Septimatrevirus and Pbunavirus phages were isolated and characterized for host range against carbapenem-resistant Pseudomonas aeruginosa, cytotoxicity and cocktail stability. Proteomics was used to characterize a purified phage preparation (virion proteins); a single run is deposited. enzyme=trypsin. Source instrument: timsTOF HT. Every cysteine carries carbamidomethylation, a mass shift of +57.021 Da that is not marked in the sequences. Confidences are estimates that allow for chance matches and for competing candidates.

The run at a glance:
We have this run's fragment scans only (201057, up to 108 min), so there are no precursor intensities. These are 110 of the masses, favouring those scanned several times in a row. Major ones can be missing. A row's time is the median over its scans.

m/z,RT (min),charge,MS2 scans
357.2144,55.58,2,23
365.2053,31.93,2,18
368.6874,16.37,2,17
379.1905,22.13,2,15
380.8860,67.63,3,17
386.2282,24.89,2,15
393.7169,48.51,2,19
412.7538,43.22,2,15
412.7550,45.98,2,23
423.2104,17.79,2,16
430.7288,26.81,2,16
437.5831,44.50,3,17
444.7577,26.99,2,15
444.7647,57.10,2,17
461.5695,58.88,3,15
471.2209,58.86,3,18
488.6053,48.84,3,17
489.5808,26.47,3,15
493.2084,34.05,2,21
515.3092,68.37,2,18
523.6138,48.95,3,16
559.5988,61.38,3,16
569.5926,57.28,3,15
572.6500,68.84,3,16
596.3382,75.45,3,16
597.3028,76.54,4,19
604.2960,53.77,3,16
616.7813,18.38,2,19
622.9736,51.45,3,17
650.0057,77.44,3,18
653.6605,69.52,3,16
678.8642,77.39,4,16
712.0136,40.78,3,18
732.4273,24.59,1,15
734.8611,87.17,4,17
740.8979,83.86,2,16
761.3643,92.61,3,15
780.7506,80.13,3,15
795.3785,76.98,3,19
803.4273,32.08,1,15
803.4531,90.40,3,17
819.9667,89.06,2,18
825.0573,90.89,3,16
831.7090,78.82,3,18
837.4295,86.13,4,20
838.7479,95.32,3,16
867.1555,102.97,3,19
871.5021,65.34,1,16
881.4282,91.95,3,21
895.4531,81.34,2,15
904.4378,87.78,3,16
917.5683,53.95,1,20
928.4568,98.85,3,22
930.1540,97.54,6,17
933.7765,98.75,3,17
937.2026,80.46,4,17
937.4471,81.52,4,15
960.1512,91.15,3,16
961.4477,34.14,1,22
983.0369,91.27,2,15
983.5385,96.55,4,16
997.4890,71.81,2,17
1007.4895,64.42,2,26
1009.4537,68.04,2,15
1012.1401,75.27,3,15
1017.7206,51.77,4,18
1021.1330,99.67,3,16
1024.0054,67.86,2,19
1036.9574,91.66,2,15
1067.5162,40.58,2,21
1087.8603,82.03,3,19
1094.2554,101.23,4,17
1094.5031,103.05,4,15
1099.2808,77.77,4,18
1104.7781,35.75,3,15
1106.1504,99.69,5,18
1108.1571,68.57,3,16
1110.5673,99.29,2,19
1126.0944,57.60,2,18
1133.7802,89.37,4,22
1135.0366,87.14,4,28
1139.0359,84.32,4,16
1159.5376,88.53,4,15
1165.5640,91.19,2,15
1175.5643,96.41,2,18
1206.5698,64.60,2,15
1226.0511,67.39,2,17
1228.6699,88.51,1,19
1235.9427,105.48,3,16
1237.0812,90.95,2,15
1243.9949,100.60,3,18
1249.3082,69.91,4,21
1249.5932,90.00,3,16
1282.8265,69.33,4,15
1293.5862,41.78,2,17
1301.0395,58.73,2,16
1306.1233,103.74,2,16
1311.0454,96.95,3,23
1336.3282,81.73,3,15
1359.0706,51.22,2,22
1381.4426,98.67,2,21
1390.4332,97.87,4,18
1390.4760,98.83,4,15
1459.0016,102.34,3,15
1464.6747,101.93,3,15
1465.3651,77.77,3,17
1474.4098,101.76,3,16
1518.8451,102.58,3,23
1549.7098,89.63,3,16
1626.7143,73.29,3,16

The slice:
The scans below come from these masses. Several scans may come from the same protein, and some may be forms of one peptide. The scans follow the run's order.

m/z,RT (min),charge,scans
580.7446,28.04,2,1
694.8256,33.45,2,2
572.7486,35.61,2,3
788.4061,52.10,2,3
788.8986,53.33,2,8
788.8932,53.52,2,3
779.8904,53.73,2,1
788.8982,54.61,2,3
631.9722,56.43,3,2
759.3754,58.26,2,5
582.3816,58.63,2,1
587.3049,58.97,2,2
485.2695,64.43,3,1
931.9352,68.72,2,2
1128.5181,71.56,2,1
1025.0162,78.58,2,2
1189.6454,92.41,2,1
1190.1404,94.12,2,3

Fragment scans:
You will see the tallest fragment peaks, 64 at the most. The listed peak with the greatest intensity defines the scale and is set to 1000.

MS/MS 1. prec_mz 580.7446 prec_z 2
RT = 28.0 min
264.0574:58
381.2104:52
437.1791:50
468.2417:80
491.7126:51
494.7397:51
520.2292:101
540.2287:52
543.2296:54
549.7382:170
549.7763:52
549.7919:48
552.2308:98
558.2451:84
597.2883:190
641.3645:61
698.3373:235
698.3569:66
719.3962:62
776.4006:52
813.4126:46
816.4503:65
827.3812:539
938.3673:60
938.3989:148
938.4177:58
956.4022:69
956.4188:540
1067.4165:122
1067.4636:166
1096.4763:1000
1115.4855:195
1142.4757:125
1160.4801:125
Candidate: GM(+15.99)EETESFSK
Estimated probability: 99%
Alternative assignments: none found
Peak assignments: y3 381.2104, y4 468.2417, y9-CH4SO²⁺ 520.2292, y9-H2O²⁺ 543.2296, y9²⁺ 552.2308, y5 597.2883, y6 698.3373, y7 827.3812, y8-H2O 938.4177, y8 956.4188, p 1160.4801

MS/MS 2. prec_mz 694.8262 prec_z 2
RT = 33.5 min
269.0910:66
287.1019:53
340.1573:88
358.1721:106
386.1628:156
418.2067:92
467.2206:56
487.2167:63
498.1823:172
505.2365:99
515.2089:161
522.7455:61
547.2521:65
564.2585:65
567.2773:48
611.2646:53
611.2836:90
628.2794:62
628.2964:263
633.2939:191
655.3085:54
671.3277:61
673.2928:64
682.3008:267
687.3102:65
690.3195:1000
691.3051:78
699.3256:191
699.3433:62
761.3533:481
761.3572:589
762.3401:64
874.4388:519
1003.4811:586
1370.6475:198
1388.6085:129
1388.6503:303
Candidate: GDNVELAGQSGEGR
Estimated probability: 99%
Alternative assignments: none found
Peak assignments: b3-H2O 269.0910, b3 287.1019, a4 358.1721, b4 386.1628, y4 418.2067, y5-H2O 487.2167, b5-NH3 498.1823, y5 505.2365, b5 515.2089, b6-NH3 611.2646, b6 628.2964, y6 633.2939, y7-NH3 673.2928, b7-NH3 682.3008, y7 690.3195, b7 699.3256, y8 761.3533, y9 874.4388, y10 1003.4811

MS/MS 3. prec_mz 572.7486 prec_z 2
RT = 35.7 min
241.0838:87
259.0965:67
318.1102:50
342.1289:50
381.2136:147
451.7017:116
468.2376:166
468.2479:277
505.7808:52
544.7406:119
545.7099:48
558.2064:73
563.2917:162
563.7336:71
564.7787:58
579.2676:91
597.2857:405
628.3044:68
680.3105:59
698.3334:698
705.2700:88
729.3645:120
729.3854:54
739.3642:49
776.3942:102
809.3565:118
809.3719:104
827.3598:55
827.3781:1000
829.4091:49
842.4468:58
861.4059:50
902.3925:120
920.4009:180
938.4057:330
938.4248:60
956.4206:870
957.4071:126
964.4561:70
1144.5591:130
Relative to scan 1, the neutral mass is about 15.99 Da lighter. Shared peaks include scan 1's y3, y4, y5, y6, y7 and y8.
Candidate: GMEETESFSK
Estimated probability: 99%
Alternative assignments: none found
Peak assignments: b3 318.1102, y3 381.2136, y4 468.2479, p-H2O²⁺ 563.7336, y5-H2O 579.2676, y5 597.2857, y6 698.3334, y7-H2O 809.3719, y7 827.3781, y8-H2O 938.4057, y8 956.4206

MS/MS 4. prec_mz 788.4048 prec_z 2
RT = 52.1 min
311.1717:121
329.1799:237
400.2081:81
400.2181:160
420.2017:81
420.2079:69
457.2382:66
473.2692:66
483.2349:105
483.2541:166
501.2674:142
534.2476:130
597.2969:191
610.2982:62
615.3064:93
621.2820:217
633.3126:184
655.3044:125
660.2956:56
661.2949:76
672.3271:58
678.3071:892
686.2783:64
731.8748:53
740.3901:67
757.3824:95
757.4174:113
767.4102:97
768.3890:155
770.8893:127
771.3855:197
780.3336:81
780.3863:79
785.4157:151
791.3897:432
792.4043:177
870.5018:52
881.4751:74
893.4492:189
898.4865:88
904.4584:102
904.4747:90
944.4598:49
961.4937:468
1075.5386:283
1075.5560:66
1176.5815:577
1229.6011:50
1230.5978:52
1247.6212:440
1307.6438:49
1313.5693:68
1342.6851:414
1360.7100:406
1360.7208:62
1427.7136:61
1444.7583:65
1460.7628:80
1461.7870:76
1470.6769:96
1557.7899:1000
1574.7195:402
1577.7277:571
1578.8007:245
Candidate: NTLATNGLLGSNGDTK
Estimated probability: 99%
Alternative assignments: none found
Peak assignments: b3-H2O 311.1717, b3 329.1799, b4 400.2181, y4 420.2079, a5 473.2692, b5-H2O 483.2541, b5 501.2674, y5 534.2476, b6-H2O 597.2969, b6 615.3064, y6 621.2820, b7-NH3 655.3044, y7-H2O 660.2956, b7 672.3271, y7 678.3071, a8 757.4174, b8-H2O 767.4102, b8-NH3 768.3890, b8 785.4157, y8 791.3897, a9 870.5018, b9-NH3 881.4751, b9 898.4865, y9 904.4747, y10-NH3 944.4598, y10 961.4937, y11 1075.5386, y12 1176.5815, y13-H2O 1229.6011, y13-NH3 1230.5978, y13 1247.6212, y14-H2O 1342.6851, y14 1360.7100

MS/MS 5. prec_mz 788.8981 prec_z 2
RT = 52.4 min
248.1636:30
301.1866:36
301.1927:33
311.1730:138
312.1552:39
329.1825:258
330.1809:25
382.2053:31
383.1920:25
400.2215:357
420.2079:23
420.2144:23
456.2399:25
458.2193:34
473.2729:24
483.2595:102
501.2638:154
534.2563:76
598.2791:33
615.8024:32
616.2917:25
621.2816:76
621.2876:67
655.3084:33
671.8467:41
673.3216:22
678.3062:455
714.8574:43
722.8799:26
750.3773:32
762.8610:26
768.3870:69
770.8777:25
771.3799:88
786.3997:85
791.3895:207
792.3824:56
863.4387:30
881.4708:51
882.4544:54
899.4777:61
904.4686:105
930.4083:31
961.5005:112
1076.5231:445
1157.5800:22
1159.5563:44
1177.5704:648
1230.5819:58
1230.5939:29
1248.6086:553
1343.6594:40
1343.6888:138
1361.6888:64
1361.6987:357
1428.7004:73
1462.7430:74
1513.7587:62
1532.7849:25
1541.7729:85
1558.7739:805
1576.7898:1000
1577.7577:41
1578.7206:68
Against scan 4, the neutral mass is about 0.99 Da heavier. Recurring here: scan 4's b5, y4, y5, y6, y7, y8, y9 and y10. Moved by the same mass: scan 4's b6 to 616.2917, b7 to 673.3216, b8 to 786.3997, b9 to 899.4777, y11 to 1076.5231.
Candidate: NTLATN(+0.98)GLLGSNGDTK
Estimated probability: 99%
Alternative assignments: none found
Peak assignments: y2 248.1636, a3 301.1866, b3-H2O 311.1730, b3-NH3 312.1552, b3 329.1825, b4-H2O 382.2053, b4-NH3 383.1920, b4 400.2215, y4 420.2079, a5 473.2729, b5-H2O 483.2595, b5 501.2638, y5 534.2563, b6-H2O 598.2791, y13-H2O²⁺ 615.8024, b6 616.2917, y6 621.2816, b7-H2O 655.3084, b7 673.3216, y7 678.3062, y15-H2O²⁺ 722.8799, b8-H2O 768.3870, b8 786.3997, y8 791.3895, b9-H2O 881.4708, b9-NH3 882.4544, b9 899.4777, y9 904.4686, y10 961.5005, y11 1076.5231, b12 1157.5800, y12-H2O 1159.5563, y12 1177.5704, y13-H2O 1230.5939, y13 1248.6086, y14-H2O 1343.6888, y14 1361.6888, y15 1462.7430, p 1576.7898

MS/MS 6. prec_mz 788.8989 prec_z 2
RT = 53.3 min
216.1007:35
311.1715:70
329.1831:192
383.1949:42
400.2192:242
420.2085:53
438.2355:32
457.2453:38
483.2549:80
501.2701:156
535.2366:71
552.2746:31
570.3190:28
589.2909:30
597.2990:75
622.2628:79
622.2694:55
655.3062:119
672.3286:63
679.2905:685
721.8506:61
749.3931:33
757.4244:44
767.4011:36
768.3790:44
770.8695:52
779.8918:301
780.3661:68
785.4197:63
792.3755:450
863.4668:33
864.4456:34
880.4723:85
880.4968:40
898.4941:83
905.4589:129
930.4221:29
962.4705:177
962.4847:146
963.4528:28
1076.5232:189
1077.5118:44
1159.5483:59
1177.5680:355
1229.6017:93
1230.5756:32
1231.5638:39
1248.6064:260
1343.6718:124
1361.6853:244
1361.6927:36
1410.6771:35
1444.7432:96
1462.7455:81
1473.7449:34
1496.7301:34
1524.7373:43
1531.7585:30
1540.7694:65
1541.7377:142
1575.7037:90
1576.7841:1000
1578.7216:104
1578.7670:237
Same precursor as scan 5. A modification may sit on another residue here, which would move the fragments between the two sites. The peaks in common include scan 5's b4, b5, y4, y11, y12, y13, y14 and y15.
Candidate: NTLATNGLLGSN(+0.98)GDTK
Estimated probability: 99%
Alternative assignments: none found
Peak assignments: b2 216.1007, b3-H2O 311.1715, b3 329.1831, b4-NH3 383.1949, b4 400.2192, y4 420.2085, b5-H2O 483.2549, b5 501.2701, y5 535.2366, y12²⁺ 589.2909, b6-H2O 597.2990, y6 622.2694, b7-NH3 655.3062, b7 672.3286, y7 679.2905, a8 757.4244, b8-H2O 767.4011, b8-NH3 768.3790, p-H2O²⁺ 779.8918, b8 785.4197, y8 792.3755, b9-H2O 880.4968, b9 898.4941, y9 905.4589, y10 962.4847, y11 1076.5232, y12-H2O 1159.5483, y12 1177.5680, y13 1248.6064, y14-H2O 1343.6718, y14 1361.6927, y15-H2O 1444.7432, y15 1462.7455, p 1576.7841

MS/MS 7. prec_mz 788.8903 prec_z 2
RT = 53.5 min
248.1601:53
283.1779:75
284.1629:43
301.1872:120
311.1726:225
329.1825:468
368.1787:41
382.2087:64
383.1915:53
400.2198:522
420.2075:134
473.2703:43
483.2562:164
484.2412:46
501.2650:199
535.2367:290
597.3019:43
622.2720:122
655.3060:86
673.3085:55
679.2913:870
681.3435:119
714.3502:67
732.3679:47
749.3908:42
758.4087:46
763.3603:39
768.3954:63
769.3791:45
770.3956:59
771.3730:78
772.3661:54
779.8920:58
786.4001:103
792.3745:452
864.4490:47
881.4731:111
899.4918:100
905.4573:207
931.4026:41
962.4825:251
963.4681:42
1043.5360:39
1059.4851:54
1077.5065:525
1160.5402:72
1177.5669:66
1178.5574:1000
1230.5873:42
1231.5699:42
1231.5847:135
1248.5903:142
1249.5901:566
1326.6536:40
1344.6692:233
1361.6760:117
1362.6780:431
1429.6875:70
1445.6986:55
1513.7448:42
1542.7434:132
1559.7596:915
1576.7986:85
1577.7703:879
Same precursor as scan 5. A modification may sit on another residue here, which would move the fragments between the two sites. Shared peaks include that scan's b3, b4, b5, y2, y4, y12, y13 and y14.
Candidate: NTLATNGLLGSN(+0.98)GDTK
Estimated probability: 90%
Alternative assignments: none found
Peak assignments: y2 248.1601, a3 301.1872, b3-H2O 311.1726, b3 329.1825, b4-H2O 382.2087, b4-NH3 383.1915, b4 400.2198, y4 420.2075, a5 473.2703, b5-H2O 483.2562, b5-NH3 484.2412, b5 501.2650, y5 535.2367, b6-H2O 597.3019, y6 622.2720, b7-NH3 655.3060, y7 679.2913, y14²⁺ 681.3435, b8-NH3 768.3954, p-H2O²⁺ 779.8920, y8 792.3745, b9-NH3 881.4731, y9 905.4573, y10 962.4825, y11-NH3 1059.4851, y12-NH3 1160.5402, y12 1177.5669, y13-H2O 1230.5873, y13-NH3 1231.5847, y13 1248.5903, y14-NH3 1344.6692, y14 1361.6760, y15-NH3 1445.6986

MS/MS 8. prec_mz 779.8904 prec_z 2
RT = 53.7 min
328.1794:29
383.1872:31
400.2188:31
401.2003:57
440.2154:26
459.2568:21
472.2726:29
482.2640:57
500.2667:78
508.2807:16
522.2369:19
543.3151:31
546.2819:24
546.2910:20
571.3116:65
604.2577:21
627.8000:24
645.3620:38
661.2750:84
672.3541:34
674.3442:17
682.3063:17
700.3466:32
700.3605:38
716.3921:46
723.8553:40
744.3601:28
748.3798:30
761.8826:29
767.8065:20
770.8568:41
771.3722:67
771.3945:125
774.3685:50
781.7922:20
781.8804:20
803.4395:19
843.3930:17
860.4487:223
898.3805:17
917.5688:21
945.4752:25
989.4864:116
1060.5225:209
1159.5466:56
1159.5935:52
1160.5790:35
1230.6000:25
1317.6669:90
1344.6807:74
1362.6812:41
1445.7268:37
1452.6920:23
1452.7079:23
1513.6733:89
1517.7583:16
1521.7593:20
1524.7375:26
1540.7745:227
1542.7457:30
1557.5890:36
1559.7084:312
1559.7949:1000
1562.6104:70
Candidate: unassigned

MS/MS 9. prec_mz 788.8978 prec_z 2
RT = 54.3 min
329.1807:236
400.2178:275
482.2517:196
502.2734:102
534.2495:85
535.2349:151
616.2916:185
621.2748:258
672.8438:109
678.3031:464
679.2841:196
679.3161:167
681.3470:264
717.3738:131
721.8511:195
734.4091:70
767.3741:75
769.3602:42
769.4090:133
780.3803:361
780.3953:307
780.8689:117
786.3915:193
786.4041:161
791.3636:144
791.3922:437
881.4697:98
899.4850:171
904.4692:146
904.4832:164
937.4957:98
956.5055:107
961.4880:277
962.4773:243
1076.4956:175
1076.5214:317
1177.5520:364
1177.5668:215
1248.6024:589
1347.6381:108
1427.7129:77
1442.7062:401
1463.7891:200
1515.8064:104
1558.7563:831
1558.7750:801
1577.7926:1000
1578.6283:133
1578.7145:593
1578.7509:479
Same precursor as scan 5, but 2 min later. Shared peaks include scan 5's y5, y7, y8, y9, y10, y11, y12 and y13.
Candidate: NTLATN(+0.98)GLLGSNGDTK
Estimated probability: 99%
Alternative assignments: none found
Peak assignments: b3 329.1807, b4 400.2178, y5 534.2495, b6 616.2916, y7 678.3031, y14²⁺ 681.3470, p-NH3²⁺ 780.3803, b8 786.4041, y8 791.3922, b9-H2O 881.4697, b9 899.4850, y9 904.4692, b10 956.5055, y10 961.4880, y11 1076.5214, y12 1177.5668, y13 1248.6024

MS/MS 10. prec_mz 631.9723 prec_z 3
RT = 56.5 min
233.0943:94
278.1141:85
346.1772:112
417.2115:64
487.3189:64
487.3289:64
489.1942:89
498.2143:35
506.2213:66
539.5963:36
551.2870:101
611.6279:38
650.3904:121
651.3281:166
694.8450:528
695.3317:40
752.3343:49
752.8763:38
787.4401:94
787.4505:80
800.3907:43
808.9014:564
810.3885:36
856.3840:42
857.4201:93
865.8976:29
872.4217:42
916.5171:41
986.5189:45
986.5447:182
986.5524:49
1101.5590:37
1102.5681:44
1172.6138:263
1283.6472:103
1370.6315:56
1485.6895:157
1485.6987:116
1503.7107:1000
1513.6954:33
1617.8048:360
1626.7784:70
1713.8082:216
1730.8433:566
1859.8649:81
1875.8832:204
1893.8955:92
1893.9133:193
Candidate: YNLDSEADAQHYGIGIK
Estimated probability: 99%
Alternative assignments: none found
Peak assignments: b2 278.1141, y5 487.3189, b4-NH3 489.1942, b4 506.2213, y10²⁺ 551.2870, y6 650.3904, y12²⁺ 651.3281, y13²⁺ 694.8450, y7 787.4505, y15-NH3²⁺ 800.3907, y15²⁺ 808.9014, y16-NH3²⁺ 857.4201, b16-NH3²⁺ 865.8976, y9 986.5447, y10 1101.5590, y10 iso1 1102.5681, y11 1172.6138, y12-H2O 1283.6472, y14-H2O 1485.6987, y14 1503.7107, y16-NH3 1713.8082, y16 1730.8433, p 1893.8955

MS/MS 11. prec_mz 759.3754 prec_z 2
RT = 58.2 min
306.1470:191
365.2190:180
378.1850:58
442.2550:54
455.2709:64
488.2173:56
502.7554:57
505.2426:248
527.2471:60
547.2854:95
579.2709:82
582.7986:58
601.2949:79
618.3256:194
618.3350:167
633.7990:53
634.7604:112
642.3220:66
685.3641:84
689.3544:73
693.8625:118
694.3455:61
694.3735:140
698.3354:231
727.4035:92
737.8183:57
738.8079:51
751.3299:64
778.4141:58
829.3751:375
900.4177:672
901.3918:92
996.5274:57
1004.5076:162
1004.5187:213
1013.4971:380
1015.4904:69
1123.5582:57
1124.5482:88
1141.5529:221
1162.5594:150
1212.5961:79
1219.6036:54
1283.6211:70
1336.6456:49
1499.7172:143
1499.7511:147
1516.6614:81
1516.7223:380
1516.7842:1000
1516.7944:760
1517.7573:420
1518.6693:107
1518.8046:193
Candidate: YAAAQIAMTAESYK
Estimated probability: 99%
Alternative assignments: none found
Peak assignments: b3 306.1470, b5-NH3 488.2173, b5 505.2426, y5-H2O 579.2709, b6-NH3 601.2949, b6 618.3256, y12-NH3²⁺ 633.7990, y12²⁺ 642.3220, b7 689.3544, y6 698.3354, y7 829.3751, y8 900.4177, y9 1013.4971, y10-H2O 1123.5582, y10-NH3 1124.5482, y10 1141.5529, y11 1212.5961, y12 1283.6211, y13-H2O 1336.6456

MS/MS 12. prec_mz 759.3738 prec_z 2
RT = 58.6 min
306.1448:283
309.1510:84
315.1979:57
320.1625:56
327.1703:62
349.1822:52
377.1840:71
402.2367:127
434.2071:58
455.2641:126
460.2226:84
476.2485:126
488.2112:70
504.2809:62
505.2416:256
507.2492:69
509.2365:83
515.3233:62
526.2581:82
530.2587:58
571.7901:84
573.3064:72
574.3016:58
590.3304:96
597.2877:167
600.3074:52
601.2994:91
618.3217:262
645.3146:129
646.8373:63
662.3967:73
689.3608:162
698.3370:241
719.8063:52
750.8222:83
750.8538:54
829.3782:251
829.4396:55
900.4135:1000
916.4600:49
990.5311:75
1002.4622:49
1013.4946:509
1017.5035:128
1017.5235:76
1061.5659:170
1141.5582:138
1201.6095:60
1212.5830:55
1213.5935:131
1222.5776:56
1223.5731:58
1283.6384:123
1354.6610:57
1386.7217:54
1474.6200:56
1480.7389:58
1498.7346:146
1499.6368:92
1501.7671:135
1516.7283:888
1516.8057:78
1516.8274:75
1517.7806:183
The same precursor as scan 11 and at about the same time. The peaks in common include that scan's b7, y6, y7, y8, y9, y10, y11 and y12.
Candidate: YAAAQIAMTAESYK
Estimated probability: 99%
Alternative assignments: none found
Peak assignments: b3 306.1448, b4 377.1840, b5-NH3 488.2112, b5 505.2416, y9²⁺ 507.2492, y4 526.2581, a6 590.3304, y5 597.2877, b6-H2O 600.3074, b6-NH3 601.2994, b6 618.3217, b7 689.3608, y6 698.3370, p-NH3²⁺ 750.8538, y7 829.3782, y8 900.4135, y9 1013.4946, y10 1141.5582, y11 1212.5830, y12 1283.6384, y13 1354.6610

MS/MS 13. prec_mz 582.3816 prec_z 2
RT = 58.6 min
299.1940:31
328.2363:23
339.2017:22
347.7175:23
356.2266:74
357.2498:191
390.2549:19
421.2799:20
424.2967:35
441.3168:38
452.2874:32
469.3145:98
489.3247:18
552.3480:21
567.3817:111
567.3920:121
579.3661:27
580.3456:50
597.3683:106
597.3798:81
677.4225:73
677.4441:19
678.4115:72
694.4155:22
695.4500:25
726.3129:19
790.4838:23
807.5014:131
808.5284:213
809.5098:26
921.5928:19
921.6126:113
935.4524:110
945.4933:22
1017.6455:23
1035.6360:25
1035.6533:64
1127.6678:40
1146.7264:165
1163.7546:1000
Candidate: KNILQPLPLK
Estimated probability: 99%
Alternative assignments: none found
Peak assignments: b5²⁺ 299.1940, a3 328.2363, b3-NH3 339.2017, b6²⁺ 347.7175, b3 356.2266, y3 357.2498, internal-PLPL 421.2799, a4 441.3168, b4-NH3 452.2874, b4 469.3145, y5 567.3817, b5-H2O 579.3661, b5-NH3 580.3456, b5 597.3683, y6-NH3 678.4115, b6 694.4155, y6 695.4500, b7-NH3 790.4838, b7 807.5014, y7 808.5284, y8 921.6126, b9 1017.6455, y9 1035.6533, p 1163.7546

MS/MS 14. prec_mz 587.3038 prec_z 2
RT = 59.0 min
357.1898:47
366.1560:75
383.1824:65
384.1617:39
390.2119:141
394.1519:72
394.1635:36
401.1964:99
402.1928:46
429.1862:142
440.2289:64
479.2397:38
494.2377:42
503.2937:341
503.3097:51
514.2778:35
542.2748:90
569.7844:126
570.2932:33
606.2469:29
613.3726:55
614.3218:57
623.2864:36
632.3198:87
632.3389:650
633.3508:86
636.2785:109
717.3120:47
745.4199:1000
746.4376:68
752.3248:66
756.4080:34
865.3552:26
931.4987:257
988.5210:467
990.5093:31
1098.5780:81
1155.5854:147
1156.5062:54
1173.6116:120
Candidate: GQGWIELSGAR
Estimated probability: 99%
Alternative assignments: none found
Peak assignments: internal-GWI 357.1898, y4 390.2119, a4 401.1964, b4 429.1862, y5 503.2937, a5 514.2778, b5 542.2748, y6-H2O 614.3218, y6 632.3389, y7 745.4199, y8 931.4987, y9 988.5210, y10-H2O 1098.5780

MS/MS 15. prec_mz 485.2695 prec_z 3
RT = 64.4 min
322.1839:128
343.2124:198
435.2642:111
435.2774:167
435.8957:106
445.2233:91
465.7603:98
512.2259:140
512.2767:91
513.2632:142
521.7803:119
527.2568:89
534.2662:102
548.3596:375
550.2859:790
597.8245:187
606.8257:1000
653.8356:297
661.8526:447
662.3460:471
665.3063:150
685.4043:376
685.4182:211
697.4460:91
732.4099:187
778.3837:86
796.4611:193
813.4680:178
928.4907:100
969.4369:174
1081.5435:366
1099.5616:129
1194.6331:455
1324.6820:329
Candidate: LQLGNDQHLLFR
Estimated probability: 99%
Alternative assignments: none found
Peak assignments: y2 322.1839, y5²⁺ 343.2124, y3 435.2774, y8-NH3²⁺ 513.2632, y8²⁺ 521.7803, y4 548.3596, y9²⁺ 550.2859, y10-H2O²⁺ 597.8245, y10²⁺ 606.8257, y11-H2O²⁺ 661.8526, y11-NH3²⁺ 662.3460, y5 685.4182, y6-NH3 796.4611, y6 813.4680, y7 928.4907, y9-H2O 1081.5435, y9 1099.5616, y10-H2O 1194.6331

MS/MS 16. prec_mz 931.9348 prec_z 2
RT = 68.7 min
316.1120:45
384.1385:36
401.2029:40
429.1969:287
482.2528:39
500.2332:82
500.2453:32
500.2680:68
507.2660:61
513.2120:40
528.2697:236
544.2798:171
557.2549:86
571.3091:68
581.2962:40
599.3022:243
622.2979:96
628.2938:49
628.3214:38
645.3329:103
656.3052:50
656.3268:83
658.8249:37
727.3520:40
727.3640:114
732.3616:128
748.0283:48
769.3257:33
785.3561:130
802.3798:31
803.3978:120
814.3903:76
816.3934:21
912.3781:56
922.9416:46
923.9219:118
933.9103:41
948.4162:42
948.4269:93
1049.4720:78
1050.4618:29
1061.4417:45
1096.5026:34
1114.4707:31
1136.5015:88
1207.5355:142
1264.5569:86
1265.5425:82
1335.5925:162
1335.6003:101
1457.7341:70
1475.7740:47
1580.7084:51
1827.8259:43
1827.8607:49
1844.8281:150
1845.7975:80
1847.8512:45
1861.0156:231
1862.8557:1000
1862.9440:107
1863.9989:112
Candidate: GEELVAGASTYYDAFNR
Estimated probability: 99%
Alternative assignments: none found
Peak assignments: b3 316.1120, a4 401.2029, b4 429.1969, a5 500.2680, y4 507.2660, b5 528.2697, a6 571.3091, b6-H2O 581.2962, b6 599.3022, y5 622.2979, b7 656.3268, b8 727.3640, y6 785.3561, b9 814.3903, y7 948.4162, y8 1049.4720, y9 1136.5015, y10 1207.5355, y11 1264.5569, y12 1335.5925, p 1862.8557

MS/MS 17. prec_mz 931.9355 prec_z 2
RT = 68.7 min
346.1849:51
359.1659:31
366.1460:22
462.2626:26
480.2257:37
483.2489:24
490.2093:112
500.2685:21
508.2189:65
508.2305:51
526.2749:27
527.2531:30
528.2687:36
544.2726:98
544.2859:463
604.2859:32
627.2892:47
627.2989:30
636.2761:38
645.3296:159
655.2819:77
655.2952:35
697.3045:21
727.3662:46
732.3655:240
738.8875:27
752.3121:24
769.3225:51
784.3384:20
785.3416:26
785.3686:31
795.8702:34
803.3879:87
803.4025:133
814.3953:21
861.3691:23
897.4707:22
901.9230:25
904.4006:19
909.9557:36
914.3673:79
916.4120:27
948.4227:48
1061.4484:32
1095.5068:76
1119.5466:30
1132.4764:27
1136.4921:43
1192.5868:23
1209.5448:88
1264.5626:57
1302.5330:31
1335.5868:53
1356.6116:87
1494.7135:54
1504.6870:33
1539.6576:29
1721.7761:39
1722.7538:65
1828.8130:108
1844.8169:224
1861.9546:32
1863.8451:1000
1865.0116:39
The same precursor as scan 16 and at about the same time. Shared peaks include scan 16's b5, b8, b9, y6, y7, y9, y11 and y12.
Candidate: GEELVAGASTYYDAFNR
Estimated probability: 90%
Alternative assignments: none found
Peak assignments: b5 528.2687, y5-H2O 604.2859, b8 727.3662, y6 785.3686, b9 814.3953, y7 948.4227, y9 1136.4921, y11 1264.5626, y12 1335.5868, b13 1356.6116

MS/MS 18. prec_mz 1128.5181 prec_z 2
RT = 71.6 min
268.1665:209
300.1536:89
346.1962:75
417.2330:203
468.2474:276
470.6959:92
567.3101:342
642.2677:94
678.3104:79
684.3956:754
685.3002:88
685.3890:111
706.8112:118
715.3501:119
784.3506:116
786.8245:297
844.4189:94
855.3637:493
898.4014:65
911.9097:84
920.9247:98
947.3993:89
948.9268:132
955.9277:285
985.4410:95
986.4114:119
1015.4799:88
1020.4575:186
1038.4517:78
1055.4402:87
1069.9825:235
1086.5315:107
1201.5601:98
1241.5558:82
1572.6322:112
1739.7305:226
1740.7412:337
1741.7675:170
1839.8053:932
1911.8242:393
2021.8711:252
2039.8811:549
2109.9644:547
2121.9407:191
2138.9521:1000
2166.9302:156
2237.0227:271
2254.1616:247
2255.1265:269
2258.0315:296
Candidate: CPDTPANVTVDANGCPAVAEVV
Estimated probability: 98%
Alternative assignments: none found
Peak assignments: internal-PAV 268.1665, internal-VAE 300.1536, y3 346.1962, y4 417.2330, internal-PAVAE 468.2474, b6 642.2677, y7 684.3956, y8 844.4189, b8 855.3637, y10 1015.4799, b10-NH3 1038.4517, y11 1086.5315, y12 1201.5601, b12 1241.5558, b15 1572.6322, b17 1740.7412, b18 1839.8053, b20-H2O 2021.8711, b20 2039.8811, b21-NH3 2121.9407, b21 2138.9521

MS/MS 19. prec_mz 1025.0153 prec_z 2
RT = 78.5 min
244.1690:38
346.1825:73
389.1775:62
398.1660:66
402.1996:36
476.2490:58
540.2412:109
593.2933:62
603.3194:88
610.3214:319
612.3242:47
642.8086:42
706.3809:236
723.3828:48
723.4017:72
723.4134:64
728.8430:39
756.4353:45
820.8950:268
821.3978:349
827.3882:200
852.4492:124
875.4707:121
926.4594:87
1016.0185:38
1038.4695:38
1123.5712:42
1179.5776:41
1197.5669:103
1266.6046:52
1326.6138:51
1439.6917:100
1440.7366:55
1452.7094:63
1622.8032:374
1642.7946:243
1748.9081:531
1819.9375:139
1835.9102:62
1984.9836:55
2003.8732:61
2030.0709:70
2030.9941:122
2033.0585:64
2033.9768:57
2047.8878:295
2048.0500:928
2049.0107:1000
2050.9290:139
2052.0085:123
Candidate: DNAPLVLEN(+0.98)GVVSLSSDYR
Estimated probability: 90%
Alternative assignments: none found
Peak assignments: b4 398.1660, y4 540.2412, b6-NH3 593.2933, b6 610.3214, b7-NH3 706.3809, b7 723.4017, y7 827.3882, b8 852.4492, y8 926.4594, p-H2O²⁺ 1016.0185, b11 1123.5712, y11-H2O 1179.5776, y11 1197.5669, y12 1326.6138, y13 1439.6917, y16 1748.9081, y17 1819.9375, p 2049.0107

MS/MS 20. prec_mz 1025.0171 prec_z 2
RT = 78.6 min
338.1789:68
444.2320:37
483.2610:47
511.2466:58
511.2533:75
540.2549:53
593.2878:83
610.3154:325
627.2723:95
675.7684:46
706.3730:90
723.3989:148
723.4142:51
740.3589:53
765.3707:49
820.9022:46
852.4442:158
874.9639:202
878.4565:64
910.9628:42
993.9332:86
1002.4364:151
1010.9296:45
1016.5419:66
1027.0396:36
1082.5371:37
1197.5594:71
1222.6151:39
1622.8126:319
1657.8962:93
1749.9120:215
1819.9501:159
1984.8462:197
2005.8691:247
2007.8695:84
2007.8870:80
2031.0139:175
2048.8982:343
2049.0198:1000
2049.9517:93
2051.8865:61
The same precursor as scan 19 and at about the same time. Recurring here: scan 19's b6, b7, b8, y11 and y17.
Candidate: DNAPLVLEN(+0.98)GVVSLSSDYR
Estimated probability: 95%
Alternative assignments: none found
Peak assignments: y2 338.1789, b5 511.2533, b6-NH3 593.2878, b6 610.3154, y5 627.2723, b7-NH3 706.3730, b7 723.3989, y6 740.3589, b8 852.4442, y16²⁺ 874.9639, y10 1082.5371, y11 1197.5594, b12 1222.6151, y17 1819.9501

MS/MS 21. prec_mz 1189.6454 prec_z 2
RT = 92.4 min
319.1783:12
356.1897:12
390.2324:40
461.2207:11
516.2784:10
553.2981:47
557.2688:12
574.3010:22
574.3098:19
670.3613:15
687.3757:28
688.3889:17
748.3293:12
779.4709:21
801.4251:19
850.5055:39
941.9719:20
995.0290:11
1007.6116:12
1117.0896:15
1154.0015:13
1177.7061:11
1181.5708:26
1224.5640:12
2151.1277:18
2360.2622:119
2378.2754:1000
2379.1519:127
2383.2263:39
Candidate: LNQAFLGGTADNGLGVALLYSGVK
Estimated probability: 90%
Alternative assignments: none found
Peak assignments: b3 356.1897, y4 390.2324, y5 553.2981, b5-NH3 557.2688, b5 574.3010, b6-NH3 670.3613, b6 687.3757, y7 779.4709, b8 801.4251, y8 850.5055, y22 2151.1277, p 2378.2754

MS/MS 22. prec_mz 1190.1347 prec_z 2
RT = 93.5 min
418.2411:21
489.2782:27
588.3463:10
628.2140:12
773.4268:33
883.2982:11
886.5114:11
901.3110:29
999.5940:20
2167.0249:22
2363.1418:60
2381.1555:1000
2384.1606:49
Candidate: no confident match

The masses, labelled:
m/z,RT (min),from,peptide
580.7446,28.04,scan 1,GM(+15.99)EETESFSK
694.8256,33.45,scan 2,GDNVELAGQSGEGR
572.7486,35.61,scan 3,GMEETESFSK
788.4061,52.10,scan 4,NTLATNGLLGSNGDTK
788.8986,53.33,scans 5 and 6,NTLATN(+0.98)GLLGSNGDTK
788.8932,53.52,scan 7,NTLATNGLLGSN(+0.98)GDTK
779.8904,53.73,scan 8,no label
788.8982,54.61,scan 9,NTLATN(+0.98)GLLGSNGDTK
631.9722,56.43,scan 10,YNLDSEADAQHYGIGIK
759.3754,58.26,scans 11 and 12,YAAAQIAMTAESYK
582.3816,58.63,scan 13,KNILQPLPLK
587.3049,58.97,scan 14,GQGWIELSGAR
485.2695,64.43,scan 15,LQLGNDQHLLFR
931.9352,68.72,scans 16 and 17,GEELVAGASTYYDAFNR
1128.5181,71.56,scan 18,CPDTPANVTVDANGCPAVAEVV
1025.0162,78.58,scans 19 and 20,DNAPLVLEN(+0.98)GVVSLSSDYR
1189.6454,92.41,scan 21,LNQAFLGGTADNGLGVALLYSGVK
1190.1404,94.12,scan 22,no label